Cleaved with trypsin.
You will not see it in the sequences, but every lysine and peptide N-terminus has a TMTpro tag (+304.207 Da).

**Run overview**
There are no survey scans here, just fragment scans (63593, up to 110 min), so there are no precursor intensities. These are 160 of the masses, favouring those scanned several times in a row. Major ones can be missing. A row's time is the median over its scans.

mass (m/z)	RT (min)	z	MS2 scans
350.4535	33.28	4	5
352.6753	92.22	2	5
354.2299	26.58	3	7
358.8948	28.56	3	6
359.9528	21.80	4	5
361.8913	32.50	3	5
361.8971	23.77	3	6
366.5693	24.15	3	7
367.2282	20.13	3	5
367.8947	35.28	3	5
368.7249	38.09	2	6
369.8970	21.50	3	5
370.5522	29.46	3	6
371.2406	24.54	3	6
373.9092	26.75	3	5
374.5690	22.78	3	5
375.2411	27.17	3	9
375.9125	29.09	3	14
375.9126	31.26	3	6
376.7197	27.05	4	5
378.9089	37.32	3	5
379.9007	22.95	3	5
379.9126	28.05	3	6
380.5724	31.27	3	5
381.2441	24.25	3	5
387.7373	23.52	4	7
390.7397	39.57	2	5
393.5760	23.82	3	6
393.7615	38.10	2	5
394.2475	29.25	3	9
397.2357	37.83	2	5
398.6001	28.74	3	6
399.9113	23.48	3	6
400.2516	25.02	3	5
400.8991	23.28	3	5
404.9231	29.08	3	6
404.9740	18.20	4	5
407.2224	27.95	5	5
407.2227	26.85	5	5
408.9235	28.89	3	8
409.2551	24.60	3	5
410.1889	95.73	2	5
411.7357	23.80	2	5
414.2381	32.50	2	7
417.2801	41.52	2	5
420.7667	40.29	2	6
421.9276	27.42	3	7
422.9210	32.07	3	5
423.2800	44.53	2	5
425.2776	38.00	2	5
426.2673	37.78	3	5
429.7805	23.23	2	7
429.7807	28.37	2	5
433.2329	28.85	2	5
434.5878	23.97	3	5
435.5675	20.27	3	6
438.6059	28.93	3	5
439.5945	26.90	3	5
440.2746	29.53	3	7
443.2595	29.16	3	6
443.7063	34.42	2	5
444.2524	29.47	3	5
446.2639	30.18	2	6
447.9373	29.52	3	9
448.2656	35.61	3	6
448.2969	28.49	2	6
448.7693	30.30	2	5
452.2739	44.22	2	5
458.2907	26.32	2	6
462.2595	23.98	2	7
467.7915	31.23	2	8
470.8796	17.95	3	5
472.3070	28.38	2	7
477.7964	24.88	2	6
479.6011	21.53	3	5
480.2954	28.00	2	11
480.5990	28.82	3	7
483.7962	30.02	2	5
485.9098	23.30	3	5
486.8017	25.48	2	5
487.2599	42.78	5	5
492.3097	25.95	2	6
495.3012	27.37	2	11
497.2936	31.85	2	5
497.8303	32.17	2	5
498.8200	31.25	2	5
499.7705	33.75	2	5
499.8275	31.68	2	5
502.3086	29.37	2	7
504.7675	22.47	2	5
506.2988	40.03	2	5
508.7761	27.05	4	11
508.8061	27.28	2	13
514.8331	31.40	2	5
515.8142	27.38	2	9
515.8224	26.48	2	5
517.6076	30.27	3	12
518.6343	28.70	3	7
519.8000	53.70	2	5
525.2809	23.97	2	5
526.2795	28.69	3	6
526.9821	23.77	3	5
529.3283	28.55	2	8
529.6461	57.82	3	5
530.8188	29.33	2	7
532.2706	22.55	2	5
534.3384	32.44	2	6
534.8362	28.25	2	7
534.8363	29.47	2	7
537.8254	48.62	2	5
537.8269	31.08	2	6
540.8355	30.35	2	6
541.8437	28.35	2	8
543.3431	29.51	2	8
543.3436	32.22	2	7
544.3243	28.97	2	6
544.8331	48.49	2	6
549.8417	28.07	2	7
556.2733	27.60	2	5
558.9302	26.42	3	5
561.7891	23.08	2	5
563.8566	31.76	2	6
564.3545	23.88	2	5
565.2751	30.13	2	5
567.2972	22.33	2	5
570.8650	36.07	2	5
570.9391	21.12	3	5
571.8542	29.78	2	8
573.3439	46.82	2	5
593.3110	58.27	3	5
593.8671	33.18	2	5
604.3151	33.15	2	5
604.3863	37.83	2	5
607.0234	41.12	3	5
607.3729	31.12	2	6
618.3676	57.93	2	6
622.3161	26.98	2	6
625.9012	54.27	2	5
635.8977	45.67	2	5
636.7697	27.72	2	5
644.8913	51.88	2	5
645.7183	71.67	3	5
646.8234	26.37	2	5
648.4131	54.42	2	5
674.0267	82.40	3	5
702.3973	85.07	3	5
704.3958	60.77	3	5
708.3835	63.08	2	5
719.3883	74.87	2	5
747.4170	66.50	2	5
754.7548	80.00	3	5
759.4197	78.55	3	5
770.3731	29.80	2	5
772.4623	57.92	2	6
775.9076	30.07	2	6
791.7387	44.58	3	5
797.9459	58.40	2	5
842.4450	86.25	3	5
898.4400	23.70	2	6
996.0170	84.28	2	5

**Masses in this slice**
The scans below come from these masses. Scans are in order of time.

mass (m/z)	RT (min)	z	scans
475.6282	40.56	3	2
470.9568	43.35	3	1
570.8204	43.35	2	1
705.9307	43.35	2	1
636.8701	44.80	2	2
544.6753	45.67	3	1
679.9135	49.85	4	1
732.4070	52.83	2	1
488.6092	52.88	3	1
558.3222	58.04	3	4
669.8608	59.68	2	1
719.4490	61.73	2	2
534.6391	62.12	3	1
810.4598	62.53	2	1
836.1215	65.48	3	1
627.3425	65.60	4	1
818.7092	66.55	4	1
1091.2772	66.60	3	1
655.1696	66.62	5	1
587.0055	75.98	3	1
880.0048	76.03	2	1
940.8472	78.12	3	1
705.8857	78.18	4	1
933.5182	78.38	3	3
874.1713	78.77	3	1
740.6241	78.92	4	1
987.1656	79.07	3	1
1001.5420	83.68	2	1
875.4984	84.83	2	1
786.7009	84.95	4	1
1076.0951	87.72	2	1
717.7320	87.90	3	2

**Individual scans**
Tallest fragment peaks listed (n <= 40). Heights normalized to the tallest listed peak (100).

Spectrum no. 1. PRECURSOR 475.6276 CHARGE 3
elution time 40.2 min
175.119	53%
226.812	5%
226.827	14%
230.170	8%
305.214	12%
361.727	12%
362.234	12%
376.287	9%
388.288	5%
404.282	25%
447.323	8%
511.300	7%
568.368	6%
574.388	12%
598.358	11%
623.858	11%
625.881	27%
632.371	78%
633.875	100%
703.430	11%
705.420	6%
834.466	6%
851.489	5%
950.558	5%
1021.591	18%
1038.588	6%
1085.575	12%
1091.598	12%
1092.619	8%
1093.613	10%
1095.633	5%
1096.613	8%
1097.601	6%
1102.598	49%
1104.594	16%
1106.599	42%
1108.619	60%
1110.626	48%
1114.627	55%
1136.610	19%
Interpreted peaks: 175.12 [y1], 305.21 [tag ion], 361.73 [y3 2+], 376.29 [a1], 404.28 [b1], 447.32 [a2], 511.30 [y6 2+], 568.37 [b5 2+], 574.39 [b3], 625.88 [b6 2+], 703.43 [b4], 705.42 [y3-NH3], 834.47 [y4-NH3], 851.49 [y4], 950.56 [y5], 1021.59 [y6]
Call: VAVEKDR
Confidence in the match: very high

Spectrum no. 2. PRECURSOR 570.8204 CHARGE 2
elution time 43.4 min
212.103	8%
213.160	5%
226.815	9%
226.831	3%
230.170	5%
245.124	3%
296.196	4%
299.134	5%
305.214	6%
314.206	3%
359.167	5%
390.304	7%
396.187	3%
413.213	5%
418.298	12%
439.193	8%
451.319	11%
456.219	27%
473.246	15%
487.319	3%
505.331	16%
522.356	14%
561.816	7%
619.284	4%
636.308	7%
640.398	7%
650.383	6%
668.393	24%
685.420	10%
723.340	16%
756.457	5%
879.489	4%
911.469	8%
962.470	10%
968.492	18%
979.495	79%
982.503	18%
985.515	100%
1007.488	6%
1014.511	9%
Interpreted peaks: 245.12 [y2-NH3], 299.13 [int PNS], 305.21 [tag ion], 359.17 [y3-NH3], 390.30 [a1], 418.30 [b1], 456.22 [y4-NH3], 473.25 [y4], 487.32 [b2-H2O], 505.33 [b2], 561.82 [parent-H2O 2+], 619.28 [y5-NH3], 636.31 [y5], 640.40 [a3], 650.38 [b3-H2O], 668.39 [b3], 723.34 [y6], 879.49 [b5]
Call: ISYPNSR
Confidence in the match: very high

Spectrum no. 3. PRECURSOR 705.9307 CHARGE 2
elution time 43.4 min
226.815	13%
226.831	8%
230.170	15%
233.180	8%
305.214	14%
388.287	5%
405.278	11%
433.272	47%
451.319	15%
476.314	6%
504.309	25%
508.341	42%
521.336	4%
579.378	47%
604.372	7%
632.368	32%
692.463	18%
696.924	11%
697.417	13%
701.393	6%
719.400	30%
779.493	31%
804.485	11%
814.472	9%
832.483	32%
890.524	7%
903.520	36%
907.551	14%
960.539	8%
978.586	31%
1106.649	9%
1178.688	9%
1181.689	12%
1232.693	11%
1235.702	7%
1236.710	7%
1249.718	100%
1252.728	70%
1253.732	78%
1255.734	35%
Interpreted peaks: 305.21 [tag ion], 405.28 [a1], 433.27 [b1], 451.32 [y1], 476.31 [a2], 504.31 [b2], 508.34 [y2], 579.38 [y3], 604.37 [a3], 632.37 [b3], 692.46 [y4], 696.92 [parent-H2O 2+], 697.42 [parent-NH3 2+], 701.39 [b4-H2O], 719.40 [b4], 779.49 [y5], 804.49 [a5], 814.47 [b5-H2O], 832.48 [b5], 890.52 [y6-NH3], 903.52 [b6], 907.55 [y6], 960.54 [b7], 978.59 [y7]
Call: QAQSLAGK
Confidence in the match: very high

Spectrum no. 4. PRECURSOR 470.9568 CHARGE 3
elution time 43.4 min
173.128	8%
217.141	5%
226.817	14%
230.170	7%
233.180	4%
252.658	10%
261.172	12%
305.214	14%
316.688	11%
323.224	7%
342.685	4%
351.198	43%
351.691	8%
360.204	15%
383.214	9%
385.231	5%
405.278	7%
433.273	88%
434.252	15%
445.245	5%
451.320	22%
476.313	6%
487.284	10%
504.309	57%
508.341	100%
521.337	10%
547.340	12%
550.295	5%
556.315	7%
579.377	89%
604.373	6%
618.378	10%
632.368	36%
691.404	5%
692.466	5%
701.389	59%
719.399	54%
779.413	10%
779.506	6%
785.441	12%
Same neutral mass as scan 3, in a different charge state and at about the same time. The peaks in common include scan 3's b1, b2, b3, b4, y1, y2, y3 and y4.
Interpreted peaks: 305.21 [tag ion], 405.28 [a1], 433.27 [b1], 451.32 [y1], 476.31 [a2], 487.28 [b2-NH3], 504.31 [b2], 508.34 [y2], 579.38 [y3], 604.37 [a3], 632.37 [b3], 691.40 [a4], 692.47 [y4], 701.39 [b4-H2O], 719.40 [b4]
Call: QAQSLAGK
Confidence in the match: very high

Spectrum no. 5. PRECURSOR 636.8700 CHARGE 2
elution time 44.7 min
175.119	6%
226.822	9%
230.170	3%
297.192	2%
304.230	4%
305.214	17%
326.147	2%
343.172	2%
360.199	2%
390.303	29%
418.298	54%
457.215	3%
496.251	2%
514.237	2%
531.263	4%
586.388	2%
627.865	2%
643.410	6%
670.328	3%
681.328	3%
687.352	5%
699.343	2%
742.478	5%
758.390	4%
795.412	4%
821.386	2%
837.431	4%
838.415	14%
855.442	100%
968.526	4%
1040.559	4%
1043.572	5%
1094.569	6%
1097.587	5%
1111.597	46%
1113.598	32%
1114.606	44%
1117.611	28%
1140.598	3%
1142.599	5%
Interpreted peaks: 175.12 [y1], 305.21 [tag ion], 343.17 [y3-NH3], 360.20 [y3], 390.30 [a1], 418.30 [b1], 457.22 [y4-NH3], 496.25 [int PAGVGN], 514.24 [y5-NH3], 531.26 [y5], 586.39 [b3], 627.87 [parent-H2O 2+], 643.41 [b4], 670.33 [y7-NH3], 687.35 [y7], 742.48 [b5], 758.39 [y8], 838.42 [y9-NH3], 855.44 [y9]
Call: IPAGVGNGQR
Confidence in the match: very high

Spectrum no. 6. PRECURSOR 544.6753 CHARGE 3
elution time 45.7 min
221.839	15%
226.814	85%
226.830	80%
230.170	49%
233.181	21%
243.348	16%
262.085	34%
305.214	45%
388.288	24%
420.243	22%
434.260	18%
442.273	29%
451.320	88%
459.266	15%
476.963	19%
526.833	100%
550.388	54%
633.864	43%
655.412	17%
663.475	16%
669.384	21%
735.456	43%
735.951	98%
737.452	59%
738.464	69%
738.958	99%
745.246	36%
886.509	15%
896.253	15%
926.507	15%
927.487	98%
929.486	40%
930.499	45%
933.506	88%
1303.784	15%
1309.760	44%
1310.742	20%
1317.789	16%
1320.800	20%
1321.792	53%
Interpreted peaks: no ion series assigned
Call: unidentified

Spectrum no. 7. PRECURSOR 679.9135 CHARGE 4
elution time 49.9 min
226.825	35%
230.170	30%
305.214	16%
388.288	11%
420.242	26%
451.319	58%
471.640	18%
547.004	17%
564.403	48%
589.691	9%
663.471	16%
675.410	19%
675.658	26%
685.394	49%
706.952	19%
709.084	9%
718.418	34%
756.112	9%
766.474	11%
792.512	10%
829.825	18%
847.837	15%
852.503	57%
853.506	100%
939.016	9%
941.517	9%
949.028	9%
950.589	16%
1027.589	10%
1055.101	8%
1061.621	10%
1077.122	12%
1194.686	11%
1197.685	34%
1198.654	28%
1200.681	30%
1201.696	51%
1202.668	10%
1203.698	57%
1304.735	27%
Interpreted peaks: 305.21 [tag ion], 420.24 [b1], 451.32 [y1], 471.64 [b4 3+], 547.00 [b6 3+], 564.40 [y2], 589.69 [b7 3+], 663.47 [y3], 675.41 [parent-H2O 4+], 675.66 [parent-NH3 4+], 685.39 [b10 3+], 706.95 [b4 2+], 718.42 [b11 3+], 756.11 [b12 3+], 766.47 [y12 3+], 792.51 [y4], 950.59 [y6], 1027.59 [b10 2+], 1061.62 [y7-NH3], 1077.12 [b11 2+], 1304.74 [y9]
Call: DQKKPEQGTEVLK
Confidence in the match: very high

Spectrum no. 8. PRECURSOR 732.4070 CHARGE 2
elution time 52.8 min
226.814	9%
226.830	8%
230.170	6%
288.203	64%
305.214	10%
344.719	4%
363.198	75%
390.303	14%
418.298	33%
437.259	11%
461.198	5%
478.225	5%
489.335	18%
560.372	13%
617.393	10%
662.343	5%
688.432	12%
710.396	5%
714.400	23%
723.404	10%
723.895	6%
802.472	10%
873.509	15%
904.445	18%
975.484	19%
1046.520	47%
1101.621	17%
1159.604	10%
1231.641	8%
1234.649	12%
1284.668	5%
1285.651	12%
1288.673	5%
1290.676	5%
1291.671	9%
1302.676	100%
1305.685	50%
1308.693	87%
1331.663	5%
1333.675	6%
Interpreted peaks: 305.21 [tag ion], 363.20 [y3], 390.30 [a1], 418.30 [b1], 461.20 [y4-NH3], 478.23 [y4], 489.34 [b2], 560.37 [b3], 617.39 [b4], 662.34 [y6], 688.43 [b5], 723.40 [parent-H2O 2+], 723.90 [parent-NH3 2+], 802.47 [b6], 873.51 [b7], 904.45 [y9], 975.48 [y10], 1046.52 [y11], 1101.62 [b9]
Call: LAAGANALDTSR
Confidence in the match: very high

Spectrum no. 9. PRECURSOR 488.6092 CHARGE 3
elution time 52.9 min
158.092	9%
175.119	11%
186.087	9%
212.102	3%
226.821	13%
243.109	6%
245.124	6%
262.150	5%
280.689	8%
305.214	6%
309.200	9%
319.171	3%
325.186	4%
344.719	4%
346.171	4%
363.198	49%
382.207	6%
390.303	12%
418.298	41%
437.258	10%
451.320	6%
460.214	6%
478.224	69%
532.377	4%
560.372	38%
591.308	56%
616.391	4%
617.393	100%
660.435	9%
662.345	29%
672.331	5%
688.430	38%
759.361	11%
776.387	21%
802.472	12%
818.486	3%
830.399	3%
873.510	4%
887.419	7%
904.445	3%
The same neutral mass as scan 8, at another charge and at about the same time. The peaks in common include scan 8's b4, b5, b6, b7, y3, y4, y6 and y9.
Interpreted peaks: 158.09 [y1-NH3], 175.12 [y1], 186.09 [int AN], 243.11 [int GAN], 245.12 [y2-NH3], 262.15 [y2], 305.21 [tag ion], 346.17 [y3-NH3], 363.20 [y3], 390.30 [a1], 418.30 [b1], 460.21 [y4-H2O], 478.22 [y4], 532.38 [a3], 560.37 [b3], 591.31 [y5], 617.39 [b4], 660.44 [a5], 662.35 [y6], 688.43 [b5], 759.36 [y7-NH3], 776.39 [y7], 802.47 [b6], 830.40 [y8-NH3], 873.51 [b7], 887.42 [y9-NH3], 904.45 [y9]
Call: LAAGANALDTSR
Confidence in the match: very high

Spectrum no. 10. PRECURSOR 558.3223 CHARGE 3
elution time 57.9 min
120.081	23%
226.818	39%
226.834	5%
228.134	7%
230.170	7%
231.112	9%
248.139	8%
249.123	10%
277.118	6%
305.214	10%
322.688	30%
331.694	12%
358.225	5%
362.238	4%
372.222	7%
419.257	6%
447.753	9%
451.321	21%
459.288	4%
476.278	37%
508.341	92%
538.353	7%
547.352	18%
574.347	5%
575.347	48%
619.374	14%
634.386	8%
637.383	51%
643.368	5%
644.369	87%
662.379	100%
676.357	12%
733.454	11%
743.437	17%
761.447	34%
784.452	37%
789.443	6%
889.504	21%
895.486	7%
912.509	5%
Interpreted peaks: 120.08 [immonium F], 228.13 [int VQ], 249.12 [int FE-CO], 277.12 [int FE], 305.21 [tag ion], 362.24 [b1], 419.26 [b2], 447.75 [y5-H2O 2+], 451.32 [y1], 476.28 [b3], 508.34 [y2], 547.35 [a4], 575.35 [b4], 619.37 [y3-H2O], 634.39 [a5], 637.38 [y3], 644.37 [b5-H2O], 662.38 [b5], 733.45 [a6], 743.44 [b6-H2O], 761.45 [b6], 784.45 [y4], 889.50 [b7], 895.49 [y5-NH3], 912.51 [y5]
Call: GGGVSVQFEGK
Confidence in the match: very high

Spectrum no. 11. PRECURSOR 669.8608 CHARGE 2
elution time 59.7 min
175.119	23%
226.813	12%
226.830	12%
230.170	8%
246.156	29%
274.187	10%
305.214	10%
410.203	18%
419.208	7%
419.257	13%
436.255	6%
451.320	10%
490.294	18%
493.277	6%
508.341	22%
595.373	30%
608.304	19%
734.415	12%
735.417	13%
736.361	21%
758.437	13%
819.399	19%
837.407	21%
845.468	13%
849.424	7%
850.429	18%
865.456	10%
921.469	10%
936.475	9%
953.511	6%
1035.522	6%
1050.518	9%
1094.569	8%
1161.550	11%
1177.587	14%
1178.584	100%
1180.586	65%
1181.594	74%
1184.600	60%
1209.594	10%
Interpreted peaks: 175.12 [y1], 246.16 [y2], 305.21 [tag ion], 419.26 [b1], 490.29 [b2], 734.42 [b4], 849.42 [y7], 865.46 [b5]
Call: NAPFMVEAR
Confidence in the match: high
Likely interfering peptide: MGDQTVNISYSGK, charge 3, m/z 670.03; its peaks: 451.32 [y1], 493.28 [b2], 508.34 [y2], 595.37 [y3], 608.30 [b3], 736.36 [b4], 758.44 [y4], 837.41 [b5], 845.47 [y5], 936.48 [b6], 1050.52 [b7]

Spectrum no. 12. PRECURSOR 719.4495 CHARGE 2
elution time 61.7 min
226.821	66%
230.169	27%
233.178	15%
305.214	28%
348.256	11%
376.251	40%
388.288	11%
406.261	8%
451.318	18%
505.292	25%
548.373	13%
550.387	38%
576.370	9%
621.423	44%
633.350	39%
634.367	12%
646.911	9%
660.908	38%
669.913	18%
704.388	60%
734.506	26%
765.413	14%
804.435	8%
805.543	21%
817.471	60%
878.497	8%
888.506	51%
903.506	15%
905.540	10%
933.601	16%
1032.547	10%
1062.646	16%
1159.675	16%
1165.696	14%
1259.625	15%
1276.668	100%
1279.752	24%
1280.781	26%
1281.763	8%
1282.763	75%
Interpreted peaks: 305.21 [tag ion], 348.26 [a1], 376.25 [b1], 505.29 [b2], 550.39 [y2], 621.42 [y3], 633.35 [b3], 660.91 [b7 2+], 704.39 [b4], 734.51 [y4], 805.54 [y5], 817.47 [b5], 888.51 [b6], 933.60 [y6], 1062.65 [y7]
Call: AEQALAKV
Confidence in the match: very high
Likely interfering peptide: TEVMLGQSLR, charge 2, m/z 719.41; its peaks: 634.37 [b3], 765.41 [b4], 804.44 [y7], 878.50 [b5], 903.51 [y8], 1032.55 [y9]

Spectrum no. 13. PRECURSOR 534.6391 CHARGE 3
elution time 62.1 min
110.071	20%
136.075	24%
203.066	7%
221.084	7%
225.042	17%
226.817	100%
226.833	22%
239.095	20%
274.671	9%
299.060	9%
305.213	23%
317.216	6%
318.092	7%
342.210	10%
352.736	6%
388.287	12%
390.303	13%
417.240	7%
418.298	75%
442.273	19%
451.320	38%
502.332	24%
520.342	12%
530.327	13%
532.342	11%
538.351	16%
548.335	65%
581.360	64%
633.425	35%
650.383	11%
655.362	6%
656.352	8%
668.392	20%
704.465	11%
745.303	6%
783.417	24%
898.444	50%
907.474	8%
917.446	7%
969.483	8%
Interpreted peaks: 136.08 [immonium Y], 203.07 [int SD], 305.21 [tag ion], 317.22 [y3 2+], 318.09 [int SDD], 352.74 [y4 2+], 390.30 [a1], 418.30 [b1], 451.32 [y1], 502.33 [y2-H2O], 520.34 [y2], 581.36 [b2], 633.43 [y3], 650.38 [b3-H2O], 668.39 [b3], 704.47 [y4], 783.42 [b4], 898.44 [b5], 969.48 [b6]
Call: LYSDDALS(-h2o)K
Confidence in the match: high

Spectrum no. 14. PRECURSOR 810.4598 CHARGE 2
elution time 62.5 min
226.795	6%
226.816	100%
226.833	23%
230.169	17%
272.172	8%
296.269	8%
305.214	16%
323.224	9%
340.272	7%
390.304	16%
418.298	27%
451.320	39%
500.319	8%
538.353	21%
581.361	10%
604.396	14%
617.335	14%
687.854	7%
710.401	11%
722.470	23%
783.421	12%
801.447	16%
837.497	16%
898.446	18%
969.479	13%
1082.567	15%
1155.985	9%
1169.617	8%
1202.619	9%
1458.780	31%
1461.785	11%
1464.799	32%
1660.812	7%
Relative to scan 13, the neutral mass is about 18.01 Da heavier. The peaks in common include that scan's b1, b2, b4, b5, b6 and y1. Shifted by that mass: that scan's y2 to 538.35, y4 to 722.47.
Interpreted peaks: 305.21 [tag ion], 390.30 [a1], 418.30 [b1], 451.32 [y1], 538.35 [y2], 581.36 [b2], 722.47 [y4], 783.42 [b4], 801.45 [parent-H2O 2+], 837.50 [y5], 898.45 [b5], 969.48 [b6], 1082.57 [b7], 1202.62 [y8]
Call: LYSDDALSK
Confidence in the match: very high

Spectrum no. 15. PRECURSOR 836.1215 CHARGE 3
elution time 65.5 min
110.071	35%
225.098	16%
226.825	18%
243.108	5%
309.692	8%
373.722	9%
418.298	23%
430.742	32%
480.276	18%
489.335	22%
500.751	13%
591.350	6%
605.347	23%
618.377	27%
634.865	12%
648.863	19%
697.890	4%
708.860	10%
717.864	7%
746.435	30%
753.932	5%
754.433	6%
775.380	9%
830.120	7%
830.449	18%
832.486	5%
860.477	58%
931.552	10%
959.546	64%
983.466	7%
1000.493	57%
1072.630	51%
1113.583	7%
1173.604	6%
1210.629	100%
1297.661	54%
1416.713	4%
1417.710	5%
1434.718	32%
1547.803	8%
Interpreted peaks: 110.07 [immonium H], 225.10 [int HS], 243.11 [int QN], 418.30 [b1], 489.34 [b2], 500.75 [y8 2+], 605.35 [b8 2+], 618.38 [b3], 648.86 [b9 2+], 708.86 [y12-H2O 2+], 717.86 [y12 2+], 746.44 [b4], 753.93 [b11 2+], 754.43 [b11 2+ isotope], 775.38 [y6], 830.12 [parent-H2O 3+], 830.45 [parent-NH3 3+], 832.49 [a5], 860.48 [b5], 931.55 [a6], 959.55 [b6], 983.47 [y8-NH3], 1000.49 [y8], 1072.63 [b7], 1113.58 [y9], 1210.63 [y10], 1297.66 [y11], 1416.71 [y12-H2O], 1417.71 [y12-H2O isotope], 1434.72 [y12], 1547.80 [y13]
Call: IAEQNVIHSPLPQGQQWTR
Confidence in the match: very high

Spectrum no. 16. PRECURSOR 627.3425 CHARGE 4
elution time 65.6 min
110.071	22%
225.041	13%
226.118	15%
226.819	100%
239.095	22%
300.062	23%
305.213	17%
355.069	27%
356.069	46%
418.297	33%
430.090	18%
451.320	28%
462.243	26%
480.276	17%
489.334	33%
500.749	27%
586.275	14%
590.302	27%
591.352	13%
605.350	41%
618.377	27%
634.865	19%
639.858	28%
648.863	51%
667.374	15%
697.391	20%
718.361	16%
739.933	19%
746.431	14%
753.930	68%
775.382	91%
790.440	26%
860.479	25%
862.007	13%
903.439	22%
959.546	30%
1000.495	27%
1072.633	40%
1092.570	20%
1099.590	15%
Same neutral mass as scan 15, in a different charge state and at about the same time. Recurring here: that scan's b6, b7, b8 2+, b9 2+, b11 2+, y6, y8 and y8 2+.
Interpreted peaks: 110.07 [immonium H], 226.12 [int PQ], 305.21 [tag ion], 418.30 [b1], 462.24 [y3], 489.33 [b2], 500.75 [y8 2+], 590.30 [y4], 605.35 [b8 2+], 618.38 [b3], 639.86 [b9-H2O 2+], 648.86 [b9 2+], 697.39 [b10 2+], 718.36 [y5], 746.43 [b4], 753.93 [b11 2+], 775.38 [y6], 860.48 [b5], 903.44 [y7], 959.55 [b6], 1000.50 [y8], 1072.63 [b7]
Call: IAEQNVIHSPLPQGQQWTR
Confidence in the match: very high

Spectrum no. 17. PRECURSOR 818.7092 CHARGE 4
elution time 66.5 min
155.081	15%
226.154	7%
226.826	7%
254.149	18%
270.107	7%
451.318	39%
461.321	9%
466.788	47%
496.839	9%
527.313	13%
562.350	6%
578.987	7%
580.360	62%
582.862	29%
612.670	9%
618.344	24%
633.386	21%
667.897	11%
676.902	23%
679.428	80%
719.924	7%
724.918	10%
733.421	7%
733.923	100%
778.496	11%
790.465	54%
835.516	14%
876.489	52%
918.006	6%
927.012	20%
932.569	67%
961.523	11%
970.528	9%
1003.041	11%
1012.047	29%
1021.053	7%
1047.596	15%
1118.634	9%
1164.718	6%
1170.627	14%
Interpreted peaks: 155.08 [int PG], 254.15 [int PGV], 270.11 [int DPG], 451.32 [y1], 461.32 [b3 2+], 466.79 [y6 2+], 496.84 [b4 2+], 562.35 [y2-H2O], 580.36 [y2], 582.86 [b6 2+], 633.39 [b7 2+], 667.90 [b8-H2O 2+], 676.90 [b8 2+], 679.43 [y3], 724.92 [b9-H2O 2+], 733.92 [b9 2+], 778.50 [y4], 790.47 [b10 2+], 835.52 [y5], 876.49 [b12 2+], 918.01 [b13-H2O 2+], 927.01 [b13 2+], 932.57 [y6], 961.52 [b14-H2O 2+], 970.53 [b14 2+], 1012.05 [b15-H2O 2+], 1021.05 [b15 2+], 1047.60 [y7], 1118.63 [y8], 1164.72 [b6], 1170.63 [b18 2+]
Call: KIAAGDTSNLGDTSTLADPGVVEK
Confidence in the match: very high

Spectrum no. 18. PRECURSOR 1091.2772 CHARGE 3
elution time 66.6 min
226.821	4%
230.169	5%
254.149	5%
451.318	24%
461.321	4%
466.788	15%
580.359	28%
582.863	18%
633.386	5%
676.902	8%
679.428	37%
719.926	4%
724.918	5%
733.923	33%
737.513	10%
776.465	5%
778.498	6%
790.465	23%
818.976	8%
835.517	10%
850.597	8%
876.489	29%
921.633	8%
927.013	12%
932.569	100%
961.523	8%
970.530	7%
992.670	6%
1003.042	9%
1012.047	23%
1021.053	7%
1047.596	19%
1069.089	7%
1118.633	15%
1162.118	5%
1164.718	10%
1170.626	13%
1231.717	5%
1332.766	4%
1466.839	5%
Same neutral mass as scan 17, at another charge and at about the same time. Recurring here: that scan's y2, y3, y4, y5, y6, y6 2+, y7 and y8.
Interpreted peaks: 254.15 [int PGV], 451.32 [y1], 461.32 [b3 2+], 466.79 [y6 2+], 580.36 [y2], 582.86 [b6 2+], 633.39 [b7 2+], 676.90 [b8 2+], 679.43 [y3], 724.92 [b9-H2O 2+], 733.92 [b9 2+], 737.51 [b1], 778.50 [y4], 790.47 [b10 2+], 818.98 [b11 2+], 835.52 [y5], 850.60 [b2], 876.49 [b12 2+], 921.63 [b3], 927.01 [b13 2+], 932.57 [y6], 961.52 [b14-H2O 2+], 970.53 [b14 2+], 992.67 [b4], 1012.05 [b15-H2O 2+], 1021.05 [b15 2+], 1047.60 [y7], 1069.09 [b16-NH3 2+], 1118.63 [y8], 1162.12 [b18-NH3 2+], 1164.72 [b6], 1170.63 [b18 2+], 1231.72 [y9], 1332.77 [y10], 1466.84 [b9]
Call: KIAAGDTSNLGDTSTLADPGVVEK
Confidence in the match: very high

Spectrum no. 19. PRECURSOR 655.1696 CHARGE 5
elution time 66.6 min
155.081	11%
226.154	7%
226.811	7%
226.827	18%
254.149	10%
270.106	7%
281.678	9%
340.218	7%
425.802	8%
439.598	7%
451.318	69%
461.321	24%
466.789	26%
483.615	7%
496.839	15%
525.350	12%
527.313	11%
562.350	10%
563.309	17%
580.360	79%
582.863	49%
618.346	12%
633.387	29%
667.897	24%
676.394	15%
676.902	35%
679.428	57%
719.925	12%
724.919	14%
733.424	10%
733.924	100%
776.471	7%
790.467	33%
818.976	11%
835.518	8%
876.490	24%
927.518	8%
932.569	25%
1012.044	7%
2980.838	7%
The same neutral mass as scan 18, in a different charge state and at about the same time. The peaks in common include that scan's b11 2+, b12 2+, y1, y2, y3, y5, y6 and y6 2+.
Interpreted peaks: 155.08 [int PG], 254.15 [int PGV], 270.11 [int DPG], 281.68 [y2-H2O 2+], 340.22 [y3 2+], 425.80 [b2 2+], 451.32 [y1], 461.32 [b3 2+], 466.79 [y6 2+], 496.84 [b4 2+], 525.35 [b5 2+], 562.35 [y2-H2O], 580.36 [y2], 582.86 [b6 2+], 633.39 [b7 2+], 667.90 [b8-H2O 2+], 676.90 [b8 2+], 679.43 [y3], 724.92 [b9-H2O 2+], 733.92 [b9 2+], 790.47 [b10 2+], 818.98 [b11 2+], 835.52 [y5], 876.49 [b12 2+], 932.57 [y6], 1012.04 [b15-H2O 2+]
Call: KIAAGDTSNLGDTSTLADPGVVEK
Confidence in the match: very high

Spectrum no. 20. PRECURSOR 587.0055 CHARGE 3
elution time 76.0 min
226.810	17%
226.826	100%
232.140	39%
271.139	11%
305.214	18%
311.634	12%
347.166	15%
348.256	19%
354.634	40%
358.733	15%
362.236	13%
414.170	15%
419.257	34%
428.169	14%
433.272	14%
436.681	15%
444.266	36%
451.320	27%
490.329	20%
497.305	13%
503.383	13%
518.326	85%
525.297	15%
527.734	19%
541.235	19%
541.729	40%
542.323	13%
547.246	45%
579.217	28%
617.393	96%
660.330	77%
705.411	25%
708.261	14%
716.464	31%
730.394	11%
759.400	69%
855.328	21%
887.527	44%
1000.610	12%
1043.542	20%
Interpreted peaks: 232.14 [y2], 271.14 [int VNG], 305.21 [tag ion], 347.17 [y3], 419.26 [b1], 490.33 [a2], 518.33 [b2], 547.25 [y5], 617.39 [b3], 660.33 [y6], 716.46 [b4], 759.40 [y7], 887.53 [b6], 1000.61 [b7], 1043.54 [y10]
Call: NVVVNGLVLAEDGR
Confidence in the match: very high

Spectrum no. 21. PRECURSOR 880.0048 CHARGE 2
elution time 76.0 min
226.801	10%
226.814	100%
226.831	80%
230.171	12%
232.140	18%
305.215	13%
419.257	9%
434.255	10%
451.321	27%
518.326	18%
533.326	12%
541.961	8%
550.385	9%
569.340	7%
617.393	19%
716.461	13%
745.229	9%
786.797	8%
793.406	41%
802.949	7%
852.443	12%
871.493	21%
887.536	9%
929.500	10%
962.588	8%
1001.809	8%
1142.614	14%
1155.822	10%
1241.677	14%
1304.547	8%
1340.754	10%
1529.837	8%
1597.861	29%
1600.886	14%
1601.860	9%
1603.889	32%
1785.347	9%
The same neutral mass as scan 20, at another charge and at about the same time. Shared peaks include scan 20's b1, b2, b3, b4 and y2.
Interpreted peaks: 232.14 [y2], 305.22 [tag ion], 419.26 [b1], 518.33 [b2], 617.39 [b3], 716.46 [b4], 871.49 [parent-NH3 2+], 929.50 [y9], 1142.61 [y11], 1241.68 [y12], 1340.75 [y13]
Call: NVVVNGLVLAEDGR
Confidence in the match: very high

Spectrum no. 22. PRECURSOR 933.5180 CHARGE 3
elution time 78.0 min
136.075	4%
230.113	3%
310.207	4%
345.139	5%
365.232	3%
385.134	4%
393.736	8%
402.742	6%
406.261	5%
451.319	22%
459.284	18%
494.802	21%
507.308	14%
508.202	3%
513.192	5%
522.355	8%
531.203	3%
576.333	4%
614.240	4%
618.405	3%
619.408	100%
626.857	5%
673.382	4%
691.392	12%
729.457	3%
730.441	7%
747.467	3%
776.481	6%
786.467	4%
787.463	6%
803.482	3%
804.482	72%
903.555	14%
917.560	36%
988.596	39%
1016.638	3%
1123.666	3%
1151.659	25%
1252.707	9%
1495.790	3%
Interpreted peaks: 136.08 [immonium Y], 230.11 [int TQ], 310.21 [y3 2+], 345.14 [int TQD], 406.26 [b1], 451.32 [y1], 507.31 [b2], 508.20 [int YTQD], 522.36 [y2], 619.41 [y3], 673.38 [b4-H2O], 691.39 [b4], 729.46 [y4-H2O], 730.44 [y4-NH3], 747.47 [y4], 776.48 [a5], 786.47 [b5-H2O], 787.46 [y5-NH3], 804.48 [b5], 903.56 [y6], 917.56 [b6], 988.60 [b7], 1016.64 [y7], 1123.67 [a8], 1151.66 [b8], 1252.71 [b9], 1495.79 [b11]
Call: TTPSIIAYTQDGETLVGQPAK
Confidence in the match: high

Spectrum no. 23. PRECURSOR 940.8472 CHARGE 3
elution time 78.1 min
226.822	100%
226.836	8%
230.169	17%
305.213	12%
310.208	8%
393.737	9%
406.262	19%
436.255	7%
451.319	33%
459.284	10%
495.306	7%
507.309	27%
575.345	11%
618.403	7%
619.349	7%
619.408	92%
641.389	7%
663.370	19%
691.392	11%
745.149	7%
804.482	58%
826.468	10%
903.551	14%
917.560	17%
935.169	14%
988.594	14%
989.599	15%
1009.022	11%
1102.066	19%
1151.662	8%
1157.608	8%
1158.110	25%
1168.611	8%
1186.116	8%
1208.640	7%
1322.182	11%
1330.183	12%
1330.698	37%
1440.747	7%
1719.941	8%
Against scan 22, the neutral mass is about 21.99 Da heavier. The peaks in common include that scan's b5, b6, b7, b8, y1, y3, y3 2+ and y6.
Interpreted peaks: 305.21 [tag ion], 310.21 [y3 2+], 406.26 [b1], 451.32 [y1], 507.31 [b2], 619.41 [y3], 663.37 [y10 2+], 691.39 [b4], 804.48 [b5], 903.55 [y6], 917.56 [b6], 935.17 [parent-NH3 3+], 988.59 [b7], 989.60 [b7 isotope], 1009.02 [y16 2+], 1151.66 [b8], 1157.61 [y19 2+], 1440.75 [y11]
Call: TTPSIIAYTQDGETLVGQPAK and a sodium ion in place of a proton (+21.982 Da), position not fixed by the fragments
Confidence in the match: high

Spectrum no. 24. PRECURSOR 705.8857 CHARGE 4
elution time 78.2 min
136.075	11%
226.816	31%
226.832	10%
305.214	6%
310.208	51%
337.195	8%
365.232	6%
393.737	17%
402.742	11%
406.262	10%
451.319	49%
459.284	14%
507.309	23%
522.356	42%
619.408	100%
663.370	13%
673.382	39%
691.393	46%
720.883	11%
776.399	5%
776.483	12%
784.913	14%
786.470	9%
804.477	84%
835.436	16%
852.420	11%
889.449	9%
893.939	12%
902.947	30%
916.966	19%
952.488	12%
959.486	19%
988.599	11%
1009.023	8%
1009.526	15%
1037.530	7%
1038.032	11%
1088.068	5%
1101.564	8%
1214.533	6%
The same neutral mass as scan 23, in a different charge state and at about the same time. A modification may sit on another residue here, which would move the fragments between the two sites. Shared peaks include scan 23's b2, b4, b5, b7, y1, y3, y3 2+ and y16 2+.
Interpreted peaks: 136.08 [immonium Y], 305.21 [tag ion], 310.21 [y3 2+], 406.26 [b1], 451.32 [y1], 507.31 [b2], 522.36 [y2], 619.41 [y3], 673.38 [b4-H2O], 691.39 [b4], 720.88 [y11 2+], 776.40 [y12-NH3 2+], 776.48 [a5], 784.91 [y12 2+], 786.47 [b5-H2O], 804.48 [b5], 835.44 [y13 2+], 916.97 [y14 2+], 952.49 [y15 2+], 988.60 [b7], 1009.02 [y16 2+], 1009.53 [y16 2+ isotope]
Call: TTPSIIAYTQDGETLVGQPAK + a sodium ion in place of a proton (+21.982 Da) (site open)
Confidence in the match: high

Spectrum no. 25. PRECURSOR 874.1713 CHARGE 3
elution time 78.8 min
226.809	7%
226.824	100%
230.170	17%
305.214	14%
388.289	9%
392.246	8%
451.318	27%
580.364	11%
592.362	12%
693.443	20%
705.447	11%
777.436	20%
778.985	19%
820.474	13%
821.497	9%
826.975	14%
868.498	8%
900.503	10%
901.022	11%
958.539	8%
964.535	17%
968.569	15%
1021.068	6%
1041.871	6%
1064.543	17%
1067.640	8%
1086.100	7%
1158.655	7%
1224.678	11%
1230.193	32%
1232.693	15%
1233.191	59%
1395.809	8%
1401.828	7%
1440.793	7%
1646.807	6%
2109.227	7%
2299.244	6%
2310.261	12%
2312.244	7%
Interpreted peaks: 305.21 [tag ion], 392.25 [b1], 451.32 [y1], 580.36 [y2], 592.36 [b3], 693.44 [y3], 705.45 [b4], 777.44 [b9 2+], 778.99 [y8 2+], 820.47 [b5], 821.50 [y4], 826.98 [b10 2+], 868.50 [parent-NH3 3+], 900.50 [b11 2+], 901.02 [y10 2+], 958.54 [y11 2+], 964.54 [b12 2+], 968.57 [y5], 1021.07 [b13 2+], 1064.54 [b7], 1067.64 [y6]
Call: SSLLDEDGKVFQLEK
Confidence in the match: very high

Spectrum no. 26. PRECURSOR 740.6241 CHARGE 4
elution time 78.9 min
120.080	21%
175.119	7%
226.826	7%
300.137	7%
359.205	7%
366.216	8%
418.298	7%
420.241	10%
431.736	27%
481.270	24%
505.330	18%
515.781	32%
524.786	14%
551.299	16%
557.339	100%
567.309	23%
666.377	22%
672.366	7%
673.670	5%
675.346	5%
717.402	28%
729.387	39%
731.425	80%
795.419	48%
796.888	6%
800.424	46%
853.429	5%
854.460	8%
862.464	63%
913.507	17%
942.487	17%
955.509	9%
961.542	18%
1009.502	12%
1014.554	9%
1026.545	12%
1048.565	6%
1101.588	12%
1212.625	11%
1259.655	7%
Interpreted peaks: 120.08 [immonium F], 175.12 [y1], 359.21 [y6 2+], 420.24 [b1], 567.31 [b2], 666.38 [b3], 675.35 [y11 2+], 717.40 [y6], 795.42 [b4], 796.89 [y13 2+], 853.43 [y14 2+], 854.46 [y7], 942.49 [b5], 955.51 [y8], 1009.50 [y17 2+], 1026.55 [y9], 1212.63 [y10]
Call: DFVEFPSQINEHWATHPQVFAR
Confidence in the match: very high
Likely interfering peptide: LSPEMVSASTLAGDPITAR, charge 3, m/z 740.73; its peaks: 505.33 [b2], 557.34 [y5], 672.37 [y6], 729.39 [y7], 731.43 [b4], 800.42 [y8], 862.46 [b5], 913.51 [y9], 1014.55 [y10], 1048.57 [b7], 1101.59 [y11], 1259.66 [y13]

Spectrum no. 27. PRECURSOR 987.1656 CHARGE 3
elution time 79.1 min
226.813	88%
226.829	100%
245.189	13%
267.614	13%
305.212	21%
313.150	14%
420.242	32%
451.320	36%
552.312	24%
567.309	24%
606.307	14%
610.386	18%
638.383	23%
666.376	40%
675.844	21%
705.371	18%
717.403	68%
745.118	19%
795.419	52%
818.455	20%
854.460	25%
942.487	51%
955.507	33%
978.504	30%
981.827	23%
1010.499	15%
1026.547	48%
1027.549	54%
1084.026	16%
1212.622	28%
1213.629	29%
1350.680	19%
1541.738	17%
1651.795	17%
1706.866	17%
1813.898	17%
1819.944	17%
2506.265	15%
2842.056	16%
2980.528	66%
The same neutral mass as scan 26, in a different charge state and at about the same time. Shared peaks include scan 26's b3, b4, b5, y6, y7, y8, y9 and y10.
Interpreted peaks: 305.21 [tag ion], 313.15 [int PSQ], 420.24 [b1], 567.31 [b2], 638.38 [a3], 666.38 [b3], 717.40 [y6], 795.42 [b4], 854.46 [y7], 942.49 [b5], 955.51 [y8], 1026.55 [y9], 1027.55 [y9 isotope], 1212.62 [y10], 1213.63 [y10 isotope], 1350.68 [b9-NH3]
Call: DFVEFPSQINEHWATHPQVFAR
Confidence in the match: high

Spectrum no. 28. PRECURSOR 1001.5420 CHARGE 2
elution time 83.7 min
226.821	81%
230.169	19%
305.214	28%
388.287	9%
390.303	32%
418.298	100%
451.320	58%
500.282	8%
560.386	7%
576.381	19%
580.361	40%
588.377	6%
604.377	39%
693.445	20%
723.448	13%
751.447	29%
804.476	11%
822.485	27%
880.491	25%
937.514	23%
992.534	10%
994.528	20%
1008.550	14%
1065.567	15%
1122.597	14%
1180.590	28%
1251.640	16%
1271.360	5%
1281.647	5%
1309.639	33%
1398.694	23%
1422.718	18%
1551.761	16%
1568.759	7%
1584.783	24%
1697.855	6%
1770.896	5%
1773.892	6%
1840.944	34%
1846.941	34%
Interpreted peaks: 305.21 [tag ion], 390.30 [a1], 418.30 [b1], 451.32 [y1], 576.38 [a2], 580.36 [y2], 604.38 [b2], 693.45 [y3], 723.45 [a3], 751.45 [b3], 804.48 [y4-H2O], 822.49 [y4], 880.49 [b4], 937.51 [y5], 992.53 [parent-H2O 2+], 994.53 [b5], 1008.55 [y6], 1065.57 [b6], 1122.60 [y7], 1180.59 [b7], 1251.64 [y8], 1281.65 [a8], 1309.64 [b8], 1398.69 [y9], 1422.72 [b9], 1551.76 [b10], 1584.78 [y10]
Call: LWFENADEIEK
Confidence in the match: very high

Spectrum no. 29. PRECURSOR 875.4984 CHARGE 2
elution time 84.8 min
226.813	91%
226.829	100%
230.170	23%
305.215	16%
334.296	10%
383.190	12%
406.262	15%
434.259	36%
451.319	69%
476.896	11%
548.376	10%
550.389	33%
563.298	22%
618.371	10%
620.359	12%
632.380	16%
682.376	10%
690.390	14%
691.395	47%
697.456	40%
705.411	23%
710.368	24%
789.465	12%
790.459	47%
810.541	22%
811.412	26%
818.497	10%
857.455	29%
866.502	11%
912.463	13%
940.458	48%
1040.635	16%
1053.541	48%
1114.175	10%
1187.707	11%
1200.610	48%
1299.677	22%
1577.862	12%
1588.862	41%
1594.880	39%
Interpreted peaks: 305.22 [tag ion], 406.26 [a1], 434.26 [b1], 451.32 [y1], 550.39 [y2], 563.30 [b2], 682.38 [a3], 697.46 [y3], 710.37 [b3], 810.54 [y4], 811.41 [b4], 912.46 [a5], 940.46 [b5], 1040.64 [y6], 1053.54 [b6], 1187.71 [y7], 1200.61 [b7], 1299.68 [b8]
Call: Q(deam)EFTELFVK
Confidence in the match: very high

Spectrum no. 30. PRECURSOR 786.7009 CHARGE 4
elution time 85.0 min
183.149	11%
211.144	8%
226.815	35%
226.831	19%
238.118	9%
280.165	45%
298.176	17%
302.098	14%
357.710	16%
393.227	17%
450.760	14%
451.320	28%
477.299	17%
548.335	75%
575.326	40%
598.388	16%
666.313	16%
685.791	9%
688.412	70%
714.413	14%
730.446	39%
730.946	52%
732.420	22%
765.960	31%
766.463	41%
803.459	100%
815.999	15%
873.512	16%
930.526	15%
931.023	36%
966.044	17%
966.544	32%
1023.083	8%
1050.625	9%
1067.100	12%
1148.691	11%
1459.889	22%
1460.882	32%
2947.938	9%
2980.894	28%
Interpreted peaks: 280.17 [int PLS-H2O], 298.18 [int PLS], 302.10 [int ADD], 477.30 [b2], 548.34 [b3], 714.41 [b5-H2O], 730.45 [y10 2+], 730.95 [y10 2+ isotope], 732.42 [b5], 765.96 [y11 2+], 766.46 [y11 2+ isotope], 803.46 [b6], 930.53 [y14 2+], 966.04 [y15 2+], 966.54 [y15 2+ isotope], 1148.69 [y7], 1459.89 [y10], 1460.88 [y10 isotope]
Call: TAAPSAPLSIADDVAPTIVIAKEER
Confidence in the match: high

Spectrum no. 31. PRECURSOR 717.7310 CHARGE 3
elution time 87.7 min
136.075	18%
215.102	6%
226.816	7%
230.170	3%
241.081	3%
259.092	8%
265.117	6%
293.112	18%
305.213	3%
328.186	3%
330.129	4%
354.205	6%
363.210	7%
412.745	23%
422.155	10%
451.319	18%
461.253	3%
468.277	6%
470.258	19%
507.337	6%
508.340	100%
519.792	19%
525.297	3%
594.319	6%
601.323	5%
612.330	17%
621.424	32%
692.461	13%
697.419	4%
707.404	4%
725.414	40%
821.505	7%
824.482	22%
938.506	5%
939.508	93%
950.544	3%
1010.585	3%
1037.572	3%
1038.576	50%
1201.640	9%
Interpreted peaks: 136.08 [immonium Y], 215.10 [int VD], 241.08 [int EE-H2O], 259.09 [int EE], 265.12 [int YE-CO], 293.11 [int YE], 305.21 [tag ion], 328.19 [int LVD], 330.13 [int EEA], 422.16 [int YEE], 451.32 [y1], 468.28 [b1], 508.34 [y2], 525.30 [b2], 594.32 [b3-H2O], 612.33 [b3], 621.42 [y3], 692.46 [y4], 697.42 [a4], 707.40 [b4-H2O], 725.41 [b4], 821.51 [y5], 824.48 [b5], 939.51 [b6], 950.54 [y6], 1010.59 [a7], 1038.58 [b7], 1201.64 [b8]
Call: YGSLVDVYEEAIGK
Confidence in the match: very high

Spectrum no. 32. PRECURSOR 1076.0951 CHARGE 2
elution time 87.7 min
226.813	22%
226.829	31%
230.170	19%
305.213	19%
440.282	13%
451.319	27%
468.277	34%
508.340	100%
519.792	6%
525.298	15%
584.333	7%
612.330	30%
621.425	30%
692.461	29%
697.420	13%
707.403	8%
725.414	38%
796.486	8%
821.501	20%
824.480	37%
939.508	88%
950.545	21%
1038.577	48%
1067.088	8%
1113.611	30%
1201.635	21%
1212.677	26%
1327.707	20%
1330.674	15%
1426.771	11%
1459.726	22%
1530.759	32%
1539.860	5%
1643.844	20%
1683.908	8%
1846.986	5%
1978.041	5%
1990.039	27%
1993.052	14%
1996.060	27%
The same neutral mass as scan 31, at another charge and at about the same time. The peaks in common include that scan's b7, b8, y1, y2, y3, y4, y5 and y6.
Interpreted peaks: 305.21 [tag ion], 440.28 [a1], 451.32 [y1], 468.28 [b1], 508.34 [y2], 525.30 [b2], 584.33 [a3], 612.33 [b3], 621.43 [y3], 692.46 [y4], 697.42 [a4], 707.40 [b4-H2O], 725.41 [b4], 796.49 [a5], 821.50 [y5], 824.48 [b5], 939.51 [b6], 950.55 [y6], 1038.58 [b7], 1067.09 [parent-H2O 2+], 1113.61 [y7], 1201.64 [b8], 1212.68 [y8], 1327.71 [y9], 1330.67 [b9], 1426.77 [y10], 1459.73 [b10], 1530.76 [b11], 1539.86 [y11], 1643.84 [b12], 1683.91 [y13]
Call: YGSLVDVYEEAIGK
Confidence in the match: very high

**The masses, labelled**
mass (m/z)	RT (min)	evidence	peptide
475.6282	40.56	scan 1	VAVEKDR
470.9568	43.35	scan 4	QAQSLAGK
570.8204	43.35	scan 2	ISYPNSR
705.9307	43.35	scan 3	QAQSLAGK
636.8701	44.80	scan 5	IPAGVGNGQR
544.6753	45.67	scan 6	unlabelled
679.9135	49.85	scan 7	DQKKPEQGTEVLK
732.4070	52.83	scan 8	LAAGANALDTSR
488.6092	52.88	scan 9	LAAGANALDTSR
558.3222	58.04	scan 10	GGGVSVQFEGK
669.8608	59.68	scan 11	NAPFMVEAR
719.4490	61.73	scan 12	AEQALAKV
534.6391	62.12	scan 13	LYSDDALS(-h2o)K
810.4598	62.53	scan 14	LYSDDALSK
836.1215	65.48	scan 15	IAEQNVIHSPLPQGQQWTR
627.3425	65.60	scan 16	IAEQNVIHSPLPQGQQWTR
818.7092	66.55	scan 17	KIAAGDTSNLGDTSTLADPGVVEK
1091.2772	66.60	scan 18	KIAAGDTSNLGDTSTLADPGVVEK
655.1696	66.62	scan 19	KIAAGDTSNLGDTSTLADPGVVEK
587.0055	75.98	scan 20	NVVVNGLVLAEDGR
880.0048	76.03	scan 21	NVVVNGLVLAEDGR
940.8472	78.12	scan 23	TTPSIIAYTQDGETLVGQPAK, carrying a sodium ion in place of a proton (+21.982 Da) at an undetermined site
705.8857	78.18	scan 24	TTPSIIAYTQDGETLVGQPAK and a sodium ion in place of a proton (+21.982 Da), position not fixed by the fragments
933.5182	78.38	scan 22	TTPSIIAYTQDGETLVGQPAK
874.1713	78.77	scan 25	SSLLDEDGKVFQLEK
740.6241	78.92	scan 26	DFVEFPSQINEHWATHPQVFAR
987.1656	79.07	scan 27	DFVEFPSQINEHWATHPQVFAR
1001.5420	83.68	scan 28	LWFENADEIEK
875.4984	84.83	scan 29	Q(deam)EFTELFVK
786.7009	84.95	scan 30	TAAPSAPLSIADDVAPTIVIAKEER
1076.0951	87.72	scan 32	YGSLVDVYEEAIGK
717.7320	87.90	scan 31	YGSLVDVYEEAIGK